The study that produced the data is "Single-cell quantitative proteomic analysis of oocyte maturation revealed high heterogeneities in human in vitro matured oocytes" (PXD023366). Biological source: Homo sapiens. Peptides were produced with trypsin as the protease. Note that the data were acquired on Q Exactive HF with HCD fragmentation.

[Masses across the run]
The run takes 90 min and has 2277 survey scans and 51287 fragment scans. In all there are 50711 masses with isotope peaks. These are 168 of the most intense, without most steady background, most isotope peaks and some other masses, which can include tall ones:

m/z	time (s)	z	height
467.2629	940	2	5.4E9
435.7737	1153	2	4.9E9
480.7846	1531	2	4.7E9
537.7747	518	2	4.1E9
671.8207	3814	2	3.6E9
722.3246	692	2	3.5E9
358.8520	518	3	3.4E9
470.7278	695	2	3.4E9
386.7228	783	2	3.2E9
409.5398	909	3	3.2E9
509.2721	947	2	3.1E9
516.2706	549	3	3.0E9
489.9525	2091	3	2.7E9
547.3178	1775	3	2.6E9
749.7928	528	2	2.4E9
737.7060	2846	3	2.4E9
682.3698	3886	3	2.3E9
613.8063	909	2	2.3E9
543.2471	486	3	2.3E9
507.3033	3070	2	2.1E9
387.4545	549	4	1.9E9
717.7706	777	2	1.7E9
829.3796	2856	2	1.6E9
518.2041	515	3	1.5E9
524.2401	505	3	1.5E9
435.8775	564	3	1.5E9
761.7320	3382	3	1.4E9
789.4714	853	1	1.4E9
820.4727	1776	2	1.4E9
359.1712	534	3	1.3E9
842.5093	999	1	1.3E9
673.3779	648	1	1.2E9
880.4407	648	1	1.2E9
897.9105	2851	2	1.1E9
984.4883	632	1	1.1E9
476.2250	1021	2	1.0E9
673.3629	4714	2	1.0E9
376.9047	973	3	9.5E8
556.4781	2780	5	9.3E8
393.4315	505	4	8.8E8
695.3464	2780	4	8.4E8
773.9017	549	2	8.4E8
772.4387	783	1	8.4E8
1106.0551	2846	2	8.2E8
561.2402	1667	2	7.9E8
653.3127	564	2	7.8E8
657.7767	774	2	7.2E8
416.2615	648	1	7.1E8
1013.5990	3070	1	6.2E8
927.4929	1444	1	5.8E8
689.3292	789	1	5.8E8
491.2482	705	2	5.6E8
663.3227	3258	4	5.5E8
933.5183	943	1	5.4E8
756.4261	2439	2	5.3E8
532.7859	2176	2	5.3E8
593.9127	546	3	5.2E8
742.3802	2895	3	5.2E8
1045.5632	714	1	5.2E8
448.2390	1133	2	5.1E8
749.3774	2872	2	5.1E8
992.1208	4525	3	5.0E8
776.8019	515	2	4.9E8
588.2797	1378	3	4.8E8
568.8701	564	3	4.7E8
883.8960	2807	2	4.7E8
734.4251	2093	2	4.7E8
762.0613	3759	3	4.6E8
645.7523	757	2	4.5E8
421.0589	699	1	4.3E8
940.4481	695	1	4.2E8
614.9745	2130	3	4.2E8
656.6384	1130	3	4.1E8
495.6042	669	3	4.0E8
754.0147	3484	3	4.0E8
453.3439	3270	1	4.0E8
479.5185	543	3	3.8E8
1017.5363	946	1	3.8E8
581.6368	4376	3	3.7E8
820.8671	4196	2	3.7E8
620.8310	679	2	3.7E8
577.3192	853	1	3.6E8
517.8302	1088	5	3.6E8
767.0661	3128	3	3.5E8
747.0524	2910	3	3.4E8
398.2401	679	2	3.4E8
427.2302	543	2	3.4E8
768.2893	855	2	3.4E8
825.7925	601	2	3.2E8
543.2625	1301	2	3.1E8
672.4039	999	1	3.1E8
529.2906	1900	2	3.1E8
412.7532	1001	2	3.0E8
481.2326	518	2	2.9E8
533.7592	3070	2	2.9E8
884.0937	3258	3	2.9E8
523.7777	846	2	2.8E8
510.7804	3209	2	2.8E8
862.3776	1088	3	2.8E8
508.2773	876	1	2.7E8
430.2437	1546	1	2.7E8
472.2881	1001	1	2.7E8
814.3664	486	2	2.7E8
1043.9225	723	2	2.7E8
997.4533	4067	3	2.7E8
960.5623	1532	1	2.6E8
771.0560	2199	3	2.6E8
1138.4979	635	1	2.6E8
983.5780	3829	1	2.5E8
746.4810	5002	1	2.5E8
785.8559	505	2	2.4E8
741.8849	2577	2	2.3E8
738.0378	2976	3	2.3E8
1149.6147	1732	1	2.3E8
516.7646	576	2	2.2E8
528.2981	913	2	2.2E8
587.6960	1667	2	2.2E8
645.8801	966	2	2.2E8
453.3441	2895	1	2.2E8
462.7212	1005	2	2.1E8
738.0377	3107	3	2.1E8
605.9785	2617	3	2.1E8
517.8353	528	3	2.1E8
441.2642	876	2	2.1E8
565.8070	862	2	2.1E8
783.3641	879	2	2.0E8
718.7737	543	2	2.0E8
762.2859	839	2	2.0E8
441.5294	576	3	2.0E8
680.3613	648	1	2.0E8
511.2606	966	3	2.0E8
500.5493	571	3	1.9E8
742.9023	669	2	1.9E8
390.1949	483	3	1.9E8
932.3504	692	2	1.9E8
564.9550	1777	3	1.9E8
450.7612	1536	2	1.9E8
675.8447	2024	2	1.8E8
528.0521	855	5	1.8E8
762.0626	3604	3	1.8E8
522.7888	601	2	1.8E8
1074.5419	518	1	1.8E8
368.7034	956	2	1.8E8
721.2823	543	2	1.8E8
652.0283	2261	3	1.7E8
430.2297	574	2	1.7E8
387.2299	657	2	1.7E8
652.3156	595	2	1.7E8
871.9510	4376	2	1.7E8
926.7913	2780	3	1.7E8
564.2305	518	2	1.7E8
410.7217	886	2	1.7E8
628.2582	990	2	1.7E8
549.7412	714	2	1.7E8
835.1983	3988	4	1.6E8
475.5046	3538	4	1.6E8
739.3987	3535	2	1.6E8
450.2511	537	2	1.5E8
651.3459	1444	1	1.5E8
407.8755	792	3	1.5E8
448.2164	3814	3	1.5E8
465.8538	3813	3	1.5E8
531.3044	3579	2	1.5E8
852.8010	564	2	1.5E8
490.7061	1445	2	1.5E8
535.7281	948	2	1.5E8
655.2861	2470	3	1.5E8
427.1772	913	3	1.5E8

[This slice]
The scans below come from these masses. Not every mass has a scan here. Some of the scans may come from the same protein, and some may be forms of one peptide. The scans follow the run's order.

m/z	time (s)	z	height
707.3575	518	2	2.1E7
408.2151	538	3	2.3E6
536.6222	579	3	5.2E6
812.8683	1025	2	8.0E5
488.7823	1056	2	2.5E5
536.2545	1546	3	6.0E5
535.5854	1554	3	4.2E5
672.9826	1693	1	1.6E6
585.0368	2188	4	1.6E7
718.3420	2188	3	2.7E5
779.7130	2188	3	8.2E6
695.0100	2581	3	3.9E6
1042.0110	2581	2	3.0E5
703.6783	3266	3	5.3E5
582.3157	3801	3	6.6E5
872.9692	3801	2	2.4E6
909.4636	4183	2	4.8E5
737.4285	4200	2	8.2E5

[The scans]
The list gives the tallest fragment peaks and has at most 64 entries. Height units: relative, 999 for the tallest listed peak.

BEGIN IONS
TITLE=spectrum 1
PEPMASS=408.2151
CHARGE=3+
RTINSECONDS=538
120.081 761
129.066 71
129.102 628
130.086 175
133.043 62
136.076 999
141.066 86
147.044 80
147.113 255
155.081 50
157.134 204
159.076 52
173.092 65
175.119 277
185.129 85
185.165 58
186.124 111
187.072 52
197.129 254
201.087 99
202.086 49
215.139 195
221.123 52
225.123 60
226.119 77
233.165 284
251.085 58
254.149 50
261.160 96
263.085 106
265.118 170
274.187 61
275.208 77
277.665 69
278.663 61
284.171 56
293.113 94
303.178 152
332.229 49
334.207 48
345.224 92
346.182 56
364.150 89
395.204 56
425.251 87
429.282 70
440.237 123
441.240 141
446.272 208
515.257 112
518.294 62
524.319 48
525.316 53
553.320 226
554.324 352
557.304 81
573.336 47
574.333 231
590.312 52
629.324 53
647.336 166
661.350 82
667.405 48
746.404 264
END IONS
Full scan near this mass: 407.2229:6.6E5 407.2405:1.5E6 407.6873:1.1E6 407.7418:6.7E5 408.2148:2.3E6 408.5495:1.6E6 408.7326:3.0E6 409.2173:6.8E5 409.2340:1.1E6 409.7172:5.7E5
Labelled peaks: 129.102 y1-H2O | 130.086 y1-NH3 | 136.076 imm. Y | 147.113 y1 | 265.118 a2 | 275.208 y2 | 293.113 b2 | 364.150 b3 | 518.294 y4 | 629.324 y5-H2O | 647.336 y5 | 746.404 y6
Potential peptides:
1. YEAIVEENKK | 99%
From: c-Myc-binding protein (MYCBP, Q99417)

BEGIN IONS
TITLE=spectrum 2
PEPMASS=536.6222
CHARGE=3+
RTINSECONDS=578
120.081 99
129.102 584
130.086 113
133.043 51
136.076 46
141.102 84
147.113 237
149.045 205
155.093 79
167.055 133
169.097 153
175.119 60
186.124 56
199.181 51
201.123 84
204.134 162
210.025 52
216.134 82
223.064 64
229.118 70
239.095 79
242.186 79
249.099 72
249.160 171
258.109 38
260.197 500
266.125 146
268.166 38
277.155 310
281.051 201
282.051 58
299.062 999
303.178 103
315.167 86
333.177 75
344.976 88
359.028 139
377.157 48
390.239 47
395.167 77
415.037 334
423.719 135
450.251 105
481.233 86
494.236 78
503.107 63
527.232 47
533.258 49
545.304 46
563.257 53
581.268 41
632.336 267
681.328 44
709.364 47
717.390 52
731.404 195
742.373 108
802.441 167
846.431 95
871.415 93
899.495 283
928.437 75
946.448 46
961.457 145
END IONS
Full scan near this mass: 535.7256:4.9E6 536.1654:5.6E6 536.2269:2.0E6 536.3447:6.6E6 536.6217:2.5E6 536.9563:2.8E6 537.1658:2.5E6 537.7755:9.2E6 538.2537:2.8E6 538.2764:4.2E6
Labelled peaks: 175.119 y1 | 249.099 b2-NH3 | 266.125 b2 | 268.166 int(PAV) | 303.178 y2 | 377.157 b3-H2O | 395.167 b3 | 450.251 y8 2+ | 494.236 b4 | 545.304 y4 | 563.257 b5-H2O | 581.268 b5 | 632.336 y5 | 709.364 b6 | 731.404 y6 | 802.441 y7 | 899.495 y8
Potential peptides:
1. HQEVSKPAVSLEQR | 99%
From: Caprin-2 (CAPRIN2, Q6IMN6)

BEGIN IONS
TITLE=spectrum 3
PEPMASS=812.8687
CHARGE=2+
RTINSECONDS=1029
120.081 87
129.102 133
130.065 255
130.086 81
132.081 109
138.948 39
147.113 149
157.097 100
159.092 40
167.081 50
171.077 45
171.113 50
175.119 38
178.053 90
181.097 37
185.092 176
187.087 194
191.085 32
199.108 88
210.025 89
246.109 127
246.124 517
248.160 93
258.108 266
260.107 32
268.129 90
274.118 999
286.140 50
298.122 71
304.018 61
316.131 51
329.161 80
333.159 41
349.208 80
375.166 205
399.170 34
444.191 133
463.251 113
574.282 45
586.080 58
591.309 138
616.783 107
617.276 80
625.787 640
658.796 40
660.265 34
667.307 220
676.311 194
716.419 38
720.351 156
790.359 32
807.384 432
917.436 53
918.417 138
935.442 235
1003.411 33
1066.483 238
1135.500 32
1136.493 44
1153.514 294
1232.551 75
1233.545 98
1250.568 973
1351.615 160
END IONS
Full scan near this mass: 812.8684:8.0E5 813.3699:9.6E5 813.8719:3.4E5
Labelled peaks: 129.102 y1-H2O | 130.086 y1-NH3 | 147.113 y1 | 157.097 int(PS-CO) | 159.092 imm. W | 167.081 int(PS-H2O) | 171.113 int(TP-CO) | 181.097 int(TP-H2O) | 185.092 int(PS) | 199.108 int(TP) | 246.124 a2 | 248.160 y2 | 258.108 int(EQ) | 260.107 int(MQ) | 268.129 int(TPS-H2O) | 274.118 b2 | 286.140 int(TPS) | 298.122 int(PSM-H2O) | 316.131 int(PSM) | 349.208 y3 | 375.166 b3 | 444.191 int(PSMQ) | 463.251 y4 | 574.282 y5-NH3 | 591.309 y5 | 616.783 y11-H2O 2+ | 617.276 y11-NH3 2+ | 625.787 y11 2+ | 660.265 int(PSMQSE) | 667.307 y12-H2O 2+ | 676.311 y12 2+ | 720.351 y6 | 790.359 y7-NH3 | 807.384 y7 | 917.436 y8-H2O | 918.417 y8-NH3 | 935.442 y8 | 1066.483 y9 | 1135.500 y10-H2O | 1136.493 y10-NH3 | 1153.514 y10 | 1232.551 y11-H2O | 1233.545 y11-NH3 | 1250.568 y11 | 1351.615 y12
Potential peptides:
1. SWTPSMQSEQNTTK | 99%
From: Caprin-2 (CAPRIN2, Q6IMN6)

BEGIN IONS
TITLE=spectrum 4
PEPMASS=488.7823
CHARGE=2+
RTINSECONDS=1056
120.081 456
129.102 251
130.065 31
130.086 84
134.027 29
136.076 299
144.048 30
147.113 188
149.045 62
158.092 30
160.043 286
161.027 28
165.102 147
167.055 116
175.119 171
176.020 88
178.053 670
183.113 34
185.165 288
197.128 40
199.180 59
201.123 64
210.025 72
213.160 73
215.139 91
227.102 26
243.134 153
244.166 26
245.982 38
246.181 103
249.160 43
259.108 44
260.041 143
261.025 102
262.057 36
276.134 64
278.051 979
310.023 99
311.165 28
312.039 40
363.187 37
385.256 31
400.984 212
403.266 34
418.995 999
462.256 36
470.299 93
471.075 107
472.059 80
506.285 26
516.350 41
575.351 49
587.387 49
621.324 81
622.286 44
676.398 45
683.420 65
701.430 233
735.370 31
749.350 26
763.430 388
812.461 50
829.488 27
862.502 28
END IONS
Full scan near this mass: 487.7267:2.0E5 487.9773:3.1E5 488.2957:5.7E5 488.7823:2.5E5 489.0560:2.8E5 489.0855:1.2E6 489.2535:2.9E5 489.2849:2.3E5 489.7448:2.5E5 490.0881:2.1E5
Labelled peaks: 120.081 imm. F | 129.102 y1-H2O | 130.086 y1-NH3 | 147.113 y1 | 259.108 b2-NH3 | 276.134 b2 | 470.299 y4-H2O | 587.387 y5 | 683.420 y6-H2O | 701.430 y6
Potential peptides:
1. QFNVEVLK | 50%
2. FQAALALSR | 10%
The evidence is split between these peptides.
From: Protein furry homolog (FRY, Q5TBA9), if the peptide is right

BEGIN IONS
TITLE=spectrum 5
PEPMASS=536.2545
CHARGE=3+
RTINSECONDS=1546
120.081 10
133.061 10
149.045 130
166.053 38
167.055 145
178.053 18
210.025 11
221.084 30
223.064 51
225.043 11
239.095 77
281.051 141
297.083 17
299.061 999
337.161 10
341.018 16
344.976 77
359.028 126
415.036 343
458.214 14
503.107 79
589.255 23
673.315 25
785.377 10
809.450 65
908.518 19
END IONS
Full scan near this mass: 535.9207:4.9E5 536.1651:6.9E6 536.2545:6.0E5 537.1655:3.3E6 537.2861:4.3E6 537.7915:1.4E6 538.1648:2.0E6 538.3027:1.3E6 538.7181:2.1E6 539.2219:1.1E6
Labelled peaks: 337.161 y6 2+ | 458.214 b3 | 589.255 b4 | 673.315 y6 | 785.377 b6-H2O
Potential peptides:
1. RWDMLTEPDGQEK picked at isotope +2 | 75%
From: Caprin-2 (CAPRIN2, Q6IMN6), if the peptide is right

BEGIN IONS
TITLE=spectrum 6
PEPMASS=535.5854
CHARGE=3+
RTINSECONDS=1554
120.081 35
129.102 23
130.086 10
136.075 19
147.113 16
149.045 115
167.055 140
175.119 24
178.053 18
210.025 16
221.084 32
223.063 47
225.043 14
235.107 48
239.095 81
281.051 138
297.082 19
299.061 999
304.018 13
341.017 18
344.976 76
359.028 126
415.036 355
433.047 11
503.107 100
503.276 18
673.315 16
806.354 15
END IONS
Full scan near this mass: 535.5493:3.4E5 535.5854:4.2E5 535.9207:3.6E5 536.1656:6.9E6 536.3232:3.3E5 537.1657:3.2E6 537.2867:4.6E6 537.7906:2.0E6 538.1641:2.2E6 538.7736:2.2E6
Labelled peaks: 129.102 y1-H2O | 130.086 y1-NH3 | 147.113 y1 | 673.315 y6
Potential peptides:
1. RWDMLTEPDGQEK | 60%
From: Caprin-2 (CAPRIN2, Q6IMN6), if the peptide is right

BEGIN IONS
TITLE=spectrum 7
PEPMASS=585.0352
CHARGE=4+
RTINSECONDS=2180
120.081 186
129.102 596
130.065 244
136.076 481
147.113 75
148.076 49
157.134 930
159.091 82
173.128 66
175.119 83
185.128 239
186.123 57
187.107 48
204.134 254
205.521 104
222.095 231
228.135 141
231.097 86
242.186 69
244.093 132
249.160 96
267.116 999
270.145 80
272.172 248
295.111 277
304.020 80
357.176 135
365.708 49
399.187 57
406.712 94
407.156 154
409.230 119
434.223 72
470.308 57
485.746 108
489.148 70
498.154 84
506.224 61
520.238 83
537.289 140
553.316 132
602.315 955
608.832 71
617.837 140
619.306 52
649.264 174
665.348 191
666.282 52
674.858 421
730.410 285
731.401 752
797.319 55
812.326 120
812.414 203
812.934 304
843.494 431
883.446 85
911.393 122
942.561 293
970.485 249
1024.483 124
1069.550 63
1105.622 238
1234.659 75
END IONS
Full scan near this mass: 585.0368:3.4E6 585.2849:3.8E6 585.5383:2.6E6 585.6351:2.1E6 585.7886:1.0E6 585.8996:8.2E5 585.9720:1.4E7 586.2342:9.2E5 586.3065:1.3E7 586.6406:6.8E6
Labelled peaks: 120.081 imm. F | 157.134 a2 | 159.091 imm. W | 175.119 y1 | 185.128 b2 | 272.172 y2 | 406.712 y6 2+ | 409.230 y3 | 485.746 y8 2+ | 537.289 y4 | 665.348 y5 | 812.414 y6 | 883.446 y7 | 970.485 y8 | 1024.483 b18-H2O 2+ | 1069.550 y9
Potential peptides:
1. AIEEGVNHMWTVSAFQQHPR | 99%
From: Glucosamine-6-phosphate deaminase 2 (GNPDA2, Q8TDQ7) (or a close relative)
Likely also present: MYLNEYVLKPATEGK, 3+, precursor 585.97. Ions: 147.113 y1 | 204.134 y2 | 295.111 b2 | 434.223 y4 | 602.315 y6 | 730.410 y7 | 843.494 y8 | 942.561 y9 | 1105.622 y10

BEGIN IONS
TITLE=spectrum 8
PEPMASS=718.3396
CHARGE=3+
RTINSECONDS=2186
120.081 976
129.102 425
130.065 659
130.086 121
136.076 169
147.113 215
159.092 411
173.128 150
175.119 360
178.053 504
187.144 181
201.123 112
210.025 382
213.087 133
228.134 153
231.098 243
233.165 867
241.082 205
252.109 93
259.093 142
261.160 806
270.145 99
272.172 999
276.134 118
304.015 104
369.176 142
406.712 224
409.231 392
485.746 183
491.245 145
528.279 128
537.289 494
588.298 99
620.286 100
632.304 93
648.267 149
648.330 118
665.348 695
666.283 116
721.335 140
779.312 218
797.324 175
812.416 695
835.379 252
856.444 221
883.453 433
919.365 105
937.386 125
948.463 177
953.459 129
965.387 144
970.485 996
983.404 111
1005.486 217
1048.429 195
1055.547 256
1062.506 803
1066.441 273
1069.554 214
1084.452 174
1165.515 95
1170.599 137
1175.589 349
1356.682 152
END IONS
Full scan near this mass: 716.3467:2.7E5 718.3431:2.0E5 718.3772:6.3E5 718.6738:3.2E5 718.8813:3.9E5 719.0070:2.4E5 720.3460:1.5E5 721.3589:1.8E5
Against scan 7, the neutral mass is about 184.11 Da lighter. The two peak together, so the shorter may have broken off the longer in the ion source. Recurring here: scan 7's y4, y5, y6, y6 2+, y7, y8, y8 2+ and y9.
Labelled peaks: 120.081 imm. F | 159.092 imm. W | 173.128 int(TV-CO) | 175.119 y1 | 201.123 int(TV) | 231.098 a2 | 241.082 b2-H2O | 252.109 int(NH) | 259.093 b2 | 272.172 y2 | 276.134 int(FQ) | 406.712 y6 2+ | 409.231 y3 | 485.746 y8 2+ | 537.289 y4 | 665.348 y5 | 666.283 b6 | 779.312 b7-H2O | 797.324 b7 | 812.416 y6 | 883.453 y7 | 953.459 y8-NH3 | 965.387 b8-H2O | 970.485 y8 | 983.404 b8 | 1066.441 b9-H2O | 1069.554 y9 | 1084.452 b9 | 1165.515 b10-H2O | 1170.599 y10 | 1356.682 y11
Potential peptides:
1. EEGVNHMWTVSAFQQHPR | 99%
From: Glucosamine-6-phosphate deaminase 2 (GNPDA2, Q8TDQ7) (or a close relative)

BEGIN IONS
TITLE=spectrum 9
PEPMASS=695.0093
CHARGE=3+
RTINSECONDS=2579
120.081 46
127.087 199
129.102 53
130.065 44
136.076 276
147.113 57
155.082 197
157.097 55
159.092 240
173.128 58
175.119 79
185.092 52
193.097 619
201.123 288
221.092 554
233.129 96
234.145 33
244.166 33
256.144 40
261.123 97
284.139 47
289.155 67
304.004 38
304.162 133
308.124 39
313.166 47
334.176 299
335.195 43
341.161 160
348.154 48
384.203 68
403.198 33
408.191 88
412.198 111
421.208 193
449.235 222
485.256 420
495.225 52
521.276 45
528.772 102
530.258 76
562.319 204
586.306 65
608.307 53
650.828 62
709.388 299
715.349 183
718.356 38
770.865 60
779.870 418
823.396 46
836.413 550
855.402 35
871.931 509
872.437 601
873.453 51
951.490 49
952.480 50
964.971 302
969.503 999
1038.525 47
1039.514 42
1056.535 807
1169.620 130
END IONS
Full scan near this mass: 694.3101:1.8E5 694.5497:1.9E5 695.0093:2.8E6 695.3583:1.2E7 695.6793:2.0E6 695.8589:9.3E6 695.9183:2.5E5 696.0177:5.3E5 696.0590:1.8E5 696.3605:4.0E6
Labelled peaks: 127.087 a2 | 155.082 b2 | 159.092 imm. W | 175.119 y1 | 304.162 y2 | 313.166 a3 | 341.161 b3 | 384.203 a4 | 412.198 b4 | 530.258 y4 | 586.306 y10 2+ | 650.828 y11 2+ | 715.349 y12 2+ | 770.865 y13-H2O 2+ | 779.870 y13 2+ | 836.413 y14 2+ | 855.402 y7-NH3 | 871.931 y15 2+ | 872.437 y15 2+ isotope | 964.971 y16 2+
Potential peptides:
1. GPWALEEESLVGREPEER | 99%
From: Ladinin-1 (LAD1, O00515)
Likely also present: GYISPYFINTSK, 2+, precursor 695.36. Ions: 147.113 y1 | 221.092 b2 | 234.145 y2 | 334.176 b3 | 421.208 b4 | 449.235 y4 | 562.319 y5 | 709.388 y6 | 969.503 y8 | 1056.535 y9 | 1169.620 y10

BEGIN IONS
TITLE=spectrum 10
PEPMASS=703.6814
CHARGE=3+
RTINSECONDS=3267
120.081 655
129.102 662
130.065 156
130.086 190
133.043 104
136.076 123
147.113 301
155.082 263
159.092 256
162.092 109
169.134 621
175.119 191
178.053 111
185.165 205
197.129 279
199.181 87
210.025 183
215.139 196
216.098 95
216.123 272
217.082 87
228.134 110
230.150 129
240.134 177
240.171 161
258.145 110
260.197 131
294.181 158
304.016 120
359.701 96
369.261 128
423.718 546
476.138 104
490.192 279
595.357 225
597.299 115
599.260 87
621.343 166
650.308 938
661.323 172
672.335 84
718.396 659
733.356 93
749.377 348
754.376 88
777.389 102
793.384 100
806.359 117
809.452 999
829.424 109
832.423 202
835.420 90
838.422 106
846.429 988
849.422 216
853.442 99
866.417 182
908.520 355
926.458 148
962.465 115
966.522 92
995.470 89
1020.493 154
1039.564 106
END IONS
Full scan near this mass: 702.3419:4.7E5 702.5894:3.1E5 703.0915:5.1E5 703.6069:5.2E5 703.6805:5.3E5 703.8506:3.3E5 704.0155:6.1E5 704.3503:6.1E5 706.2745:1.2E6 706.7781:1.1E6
Labelled peaks: 120.081 imm. F | 129.102 y1-H2O | 130.086 y1-NH3 | 147.113 y1 | 197.129 y3 2+ | 230.150 a2 | 240.134 b2-H2O | 258.145 b2 | 294.181 y2 | 359.701 y6 2+ | 621.343 y5 | 672.335 b6-H2O | 718.396 y6 | 829.424 y7-H2O | 962.465 y8
Potential peptides:
1. EKFEGVELNTDEPPMVFK | 90%
From: Ubiquitin carboxyl-terminal hydrolase 14 (USP14, P54578)

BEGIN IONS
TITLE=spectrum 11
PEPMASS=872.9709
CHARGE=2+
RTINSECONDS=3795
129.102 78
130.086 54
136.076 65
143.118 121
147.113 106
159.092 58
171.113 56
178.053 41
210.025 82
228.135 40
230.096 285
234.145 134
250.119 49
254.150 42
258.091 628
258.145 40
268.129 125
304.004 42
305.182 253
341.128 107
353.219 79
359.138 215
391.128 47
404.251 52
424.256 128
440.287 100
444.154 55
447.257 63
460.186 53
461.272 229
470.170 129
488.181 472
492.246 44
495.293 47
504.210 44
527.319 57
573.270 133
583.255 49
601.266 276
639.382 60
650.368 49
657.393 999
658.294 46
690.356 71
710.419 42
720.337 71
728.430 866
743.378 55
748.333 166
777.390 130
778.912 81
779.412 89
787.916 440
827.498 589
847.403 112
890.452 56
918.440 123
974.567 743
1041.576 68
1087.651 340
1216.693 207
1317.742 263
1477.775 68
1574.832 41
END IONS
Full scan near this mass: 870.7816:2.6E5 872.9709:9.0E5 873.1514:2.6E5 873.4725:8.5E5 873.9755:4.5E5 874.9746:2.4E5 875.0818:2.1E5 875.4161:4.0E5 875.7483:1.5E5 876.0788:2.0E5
Labelled peaks: 129.102 y1-H2O | 130.086 y1-NH3 | 143.118 a2 | 147.113 y1 | 171.113 b2 | 228.135 int(GVA) | 230.096 int(PC[Carbamidomethyl]-CO) | 234.145 y2 | 254.150 int(PVG) | 258.091 int(PC[Carbamidomethyl]) | 258.145 int(VAS) | 305.182 y3 | 341.128 int(PC[Carbamidomethyl]T-H2O) | 353.219 int(PVGV) | 359.138 int(PC[Carbamidomethyl]T) | 391.128 int(C[Carbamidomethyl]TE) | 404.251 y4 | 424.256 int(PVGVA) | 461.272 y5 | 488.181 int(PC[Carbamidomethyl]TE) | 504.210 int(C[Carbamidomethyl]TEL) | 601.266 int(PC[Carbamidomethyl]TEL) | 639.382 y7-H2O | 650.368 y13-H2O 2+ | 657.393 y7 | 710.419 y8-H2O | 728.430 y8 | 748.333 int(PC[Carbamidomethyl]TELF) | 778.912 y15-H2O 2+ | 779.412 y15-H2O 2+ isotope | 787.916 y15 2+ | 827.498 y9 | 918.440 b8 | 974.567 y10 | 1087.651 y11 | 1216.693 y12 | 1317.742 y13 | 1477.775 y14 | 1574.832 y15
Potential peptides:
1. GLPC[Carbamidomethyl]TELFVAPVGVASK | 99%
From: Ladinin-1 (LAD1, O00515)

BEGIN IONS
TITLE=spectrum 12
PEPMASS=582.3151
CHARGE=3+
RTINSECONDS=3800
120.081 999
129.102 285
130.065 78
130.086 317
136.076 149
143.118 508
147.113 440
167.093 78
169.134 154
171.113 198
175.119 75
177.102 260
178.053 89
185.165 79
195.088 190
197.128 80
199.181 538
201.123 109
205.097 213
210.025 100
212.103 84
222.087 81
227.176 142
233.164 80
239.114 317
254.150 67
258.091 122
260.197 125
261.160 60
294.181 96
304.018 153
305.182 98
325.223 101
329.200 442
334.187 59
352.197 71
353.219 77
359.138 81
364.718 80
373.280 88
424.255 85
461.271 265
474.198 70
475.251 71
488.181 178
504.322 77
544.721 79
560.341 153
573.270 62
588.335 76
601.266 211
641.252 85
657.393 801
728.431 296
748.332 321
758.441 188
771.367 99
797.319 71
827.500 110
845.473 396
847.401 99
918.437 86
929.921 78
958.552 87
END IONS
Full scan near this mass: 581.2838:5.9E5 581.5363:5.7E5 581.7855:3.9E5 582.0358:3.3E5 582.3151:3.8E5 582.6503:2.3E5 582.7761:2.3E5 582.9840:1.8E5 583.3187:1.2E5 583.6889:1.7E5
The same neutral mass as scan 11, in a different charge state and at about the same time. The peaks in common include that scan's b2, b8, y1, y3, y5, y7, y8 and y9.
Labelled peaks: 120.081 imm. F | 129.102 y1-H2O | 130.086 y1-NH3 | 143.118 a2 | 147.113 y1 | 169.134 int(PV-CO) | 171.113 b2 | 197.128 int(PV) | 233.164 int(LF-CO) | 254.150 int(PVG) | 258.091 int(PC[Carbamidomethyl]) | 261.160 int(LF) | 305.182 y3 | 329.200 y7 2+ | 353.219 int(PVGV) | 359.138 int(PC[Carbamidomethyl]T) | 364.718 y8 2+ | 424.255 int(PVGVA) | 461.271 y5 | 488.181 int(PC[Carbamidomethyl]TE) | 560.341 y6 | 601.266 int(PC[Carbamidomethyl]TEL) | 657.393 y7 | 728.431 y8 | 748.332 int(PC[Carbamidomethyl]TELF) | 771.367 b7 | 827.500 y9 | 918.437 b8
Potential peptides:
1. GLPC[Carbamidomethyl]TELFVAPVGVASK | 99%
From: Ladinin-1 (LAD1, O00515)

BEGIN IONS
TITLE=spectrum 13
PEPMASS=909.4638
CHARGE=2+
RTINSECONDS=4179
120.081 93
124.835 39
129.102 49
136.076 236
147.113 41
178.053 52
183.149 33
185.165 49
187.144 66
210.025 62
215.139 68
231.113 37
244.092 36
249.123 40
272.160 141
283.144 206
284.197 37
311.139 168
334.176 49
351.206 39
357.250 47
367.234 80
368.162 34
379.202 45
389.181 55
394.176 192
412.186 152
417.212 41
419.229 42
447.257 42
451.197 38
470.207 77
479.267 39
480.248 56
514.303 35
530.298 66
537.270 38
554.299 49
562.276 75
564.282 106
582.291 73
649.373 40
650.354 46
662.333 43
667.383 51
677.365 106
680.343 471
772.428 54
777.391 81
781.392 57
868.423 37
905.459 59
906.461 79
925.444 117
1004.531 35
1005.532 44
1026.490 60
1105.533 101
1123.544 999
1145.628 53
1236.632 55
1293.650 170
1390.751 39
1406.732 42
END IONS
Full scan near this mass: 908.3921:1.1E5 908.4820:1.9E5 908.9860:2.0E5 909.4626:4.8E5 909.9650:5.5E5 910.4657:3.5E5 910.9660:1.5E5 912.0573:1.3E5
Labelled peaks: 120.081 imm. F | 129.102 y1-H2O | 136.076 imm. Y | 147.113 y1 | 187.144 int(TL-CO) | 215.139 int(TL) | 231.113 int(FT-H2O) | 249.123 int(FT) | 272.160 int(TLG) | 283.144 a2 | 284.197 int(LGL) | 311.139 b2 | 394.176 b3-H2O | 412.186 b3 | 419.229 int(FTLG) | 470.207 y4 | 554.299 a5 | 562.276 y11 2+ | 564.282 b5-H2O | 582.291 b5 | 677.365 b6-H2O | 680.343 y6 | 781.392 y7 | 868.423 y8 | 925.444 y9 | 1026.490 y10 | 1105.533 y11-H2O | 1123.544 y11 | 1236.632 y12 | 1293.650 y13 | 1406.732 y14
Potential peptides:
1. YFTLGLPTGSTPLGCYK | 99%
From: Glucosamine-6-phosphate deaminase 2 (GNPDA2, Q8TDQ7) (or a close relative)

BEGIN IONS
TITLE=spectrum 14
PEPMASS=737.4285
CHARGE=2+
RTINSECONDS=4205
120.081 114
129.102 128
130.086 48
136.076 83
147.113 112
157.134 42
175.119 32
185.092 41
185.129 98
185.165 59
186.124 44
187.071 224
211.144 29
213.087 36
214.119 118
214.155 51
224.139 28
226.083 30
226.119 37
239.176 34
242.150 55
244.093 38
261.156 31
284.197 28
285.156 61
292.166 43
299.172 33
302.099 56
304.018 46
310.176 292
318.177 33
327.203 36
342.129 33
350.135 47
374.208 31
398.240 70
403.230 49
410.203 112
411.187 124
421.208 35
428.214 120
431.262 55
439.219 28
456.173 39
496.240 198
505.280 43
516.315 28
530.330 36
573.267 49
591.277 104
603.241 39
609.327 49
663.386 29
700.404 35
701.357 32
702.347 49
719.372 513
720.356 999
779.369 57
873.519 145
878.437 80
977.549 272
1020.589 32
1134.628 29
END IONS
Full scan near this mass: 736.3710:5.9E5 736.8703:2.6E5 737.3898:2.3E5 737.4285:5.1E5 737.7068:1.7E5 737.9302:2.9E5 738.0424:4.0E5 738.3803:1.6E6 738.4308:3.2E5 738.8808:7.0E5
Labelled peaks: 129.102 y1-H2O | 130.086 y1-NH3 | 136.076 imm. Y | 147.113 y1 | 157.134 a2 | 185.129 b2 | 284.197 b3 | 374.208 y3-NH3 | 398.240 b4 | 505.280 y4 | 977.549 y8
Potential peptides:
1. LAVNVPLYVNLMK | 90%
From: Caprin-2 (CAPRIN2, Q6IMN6)
Likely also present: DPENFPFVVLGNK, 2+, precursor 738.38. Ions: 213.087 b2 | 261.156 y2 | 318.177 y3 | 342.129 b3 | 431.262 y4 | 456.173 b4 | 530.330 y5 | 603.241 b5 | 873.519 y8 | 1020.589 y9 | 1134.628 y10

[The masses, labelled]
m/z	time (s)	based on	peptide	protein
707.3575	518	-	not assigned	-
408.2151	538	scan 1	YEAIVEENKK	MYCBP
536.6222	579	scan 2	HQEVSKPAVSLEQR	CAPRIN2
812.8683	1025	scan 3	SWTPSMQSEQNTTK	CAPRIN2
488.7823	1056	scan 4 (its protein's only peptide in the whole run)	QFNVEVLK (uncertain)	FRY, if the peptide is right (rests on one peptide)
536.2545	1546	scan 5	RWDMLTEPDGQEK picked at isotope +2 (uncertain)	CAPRIN2, if the peptide is right
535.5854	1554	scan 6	RWDMLTEPDGQEK (uncertain)	CAPRIN2, if the peptide is right
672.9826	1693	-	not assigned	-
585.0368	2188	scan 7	AIEEGVNHMWTVSAFQQHPR	GNPDA2 (or a close relative)
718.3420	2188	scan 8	EEGVNHMWTVSAFQQHPR	GNPDA2 (or a close relative)
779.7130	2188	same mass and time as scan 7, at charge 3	AIEEGVNHMWTVSAFQQHPR	GNPDA2 (or a close relative)
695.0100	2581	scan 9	GPWALEEESLVGREPEER	LAD1
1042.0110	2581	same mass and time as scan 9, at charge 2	GPWALEEESLVGREPEER	LAD1
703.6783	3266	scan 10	EKFEGVELNTDEPPMVFK	USP14
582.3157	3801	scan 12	GLPC[Carbamidomethyl]TELFVAPVGVASK	LAD1
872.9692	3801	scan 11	GLPC[Carbamidomethyl]TELFVAPVGVASK	LAD1
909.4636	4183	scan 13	YFTLGLPTGSTPLGCYK	GNPDA2 (or a close relative)
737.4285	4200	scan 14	LAVNVPLYVNLMK	CAPRIN2

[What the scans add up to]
- Scans 2, 3 and 14: 3 peptides of Caprin-2 (CAPRIN2, Q6IMN6). These scans cover residues 429-442, 514-527 and 1054-1066 of its 1127 residues. Scans 5 and 6 may belong here too.
- Scans 7, 8 and 13: 3 peptides of Glucosamine-6-phosphate deaminase 2 (GNPDA2, Q8TDQ7). These scans cover residues 34-50 and 215-234 of its 276 residues. Each could also come from a close relative.
- Scans 9, 11 and 12: 2 peptides of Ladinin-1 (LAD1, O00515). These scans cover residues 152-169 and 425-441 of its 517 residues.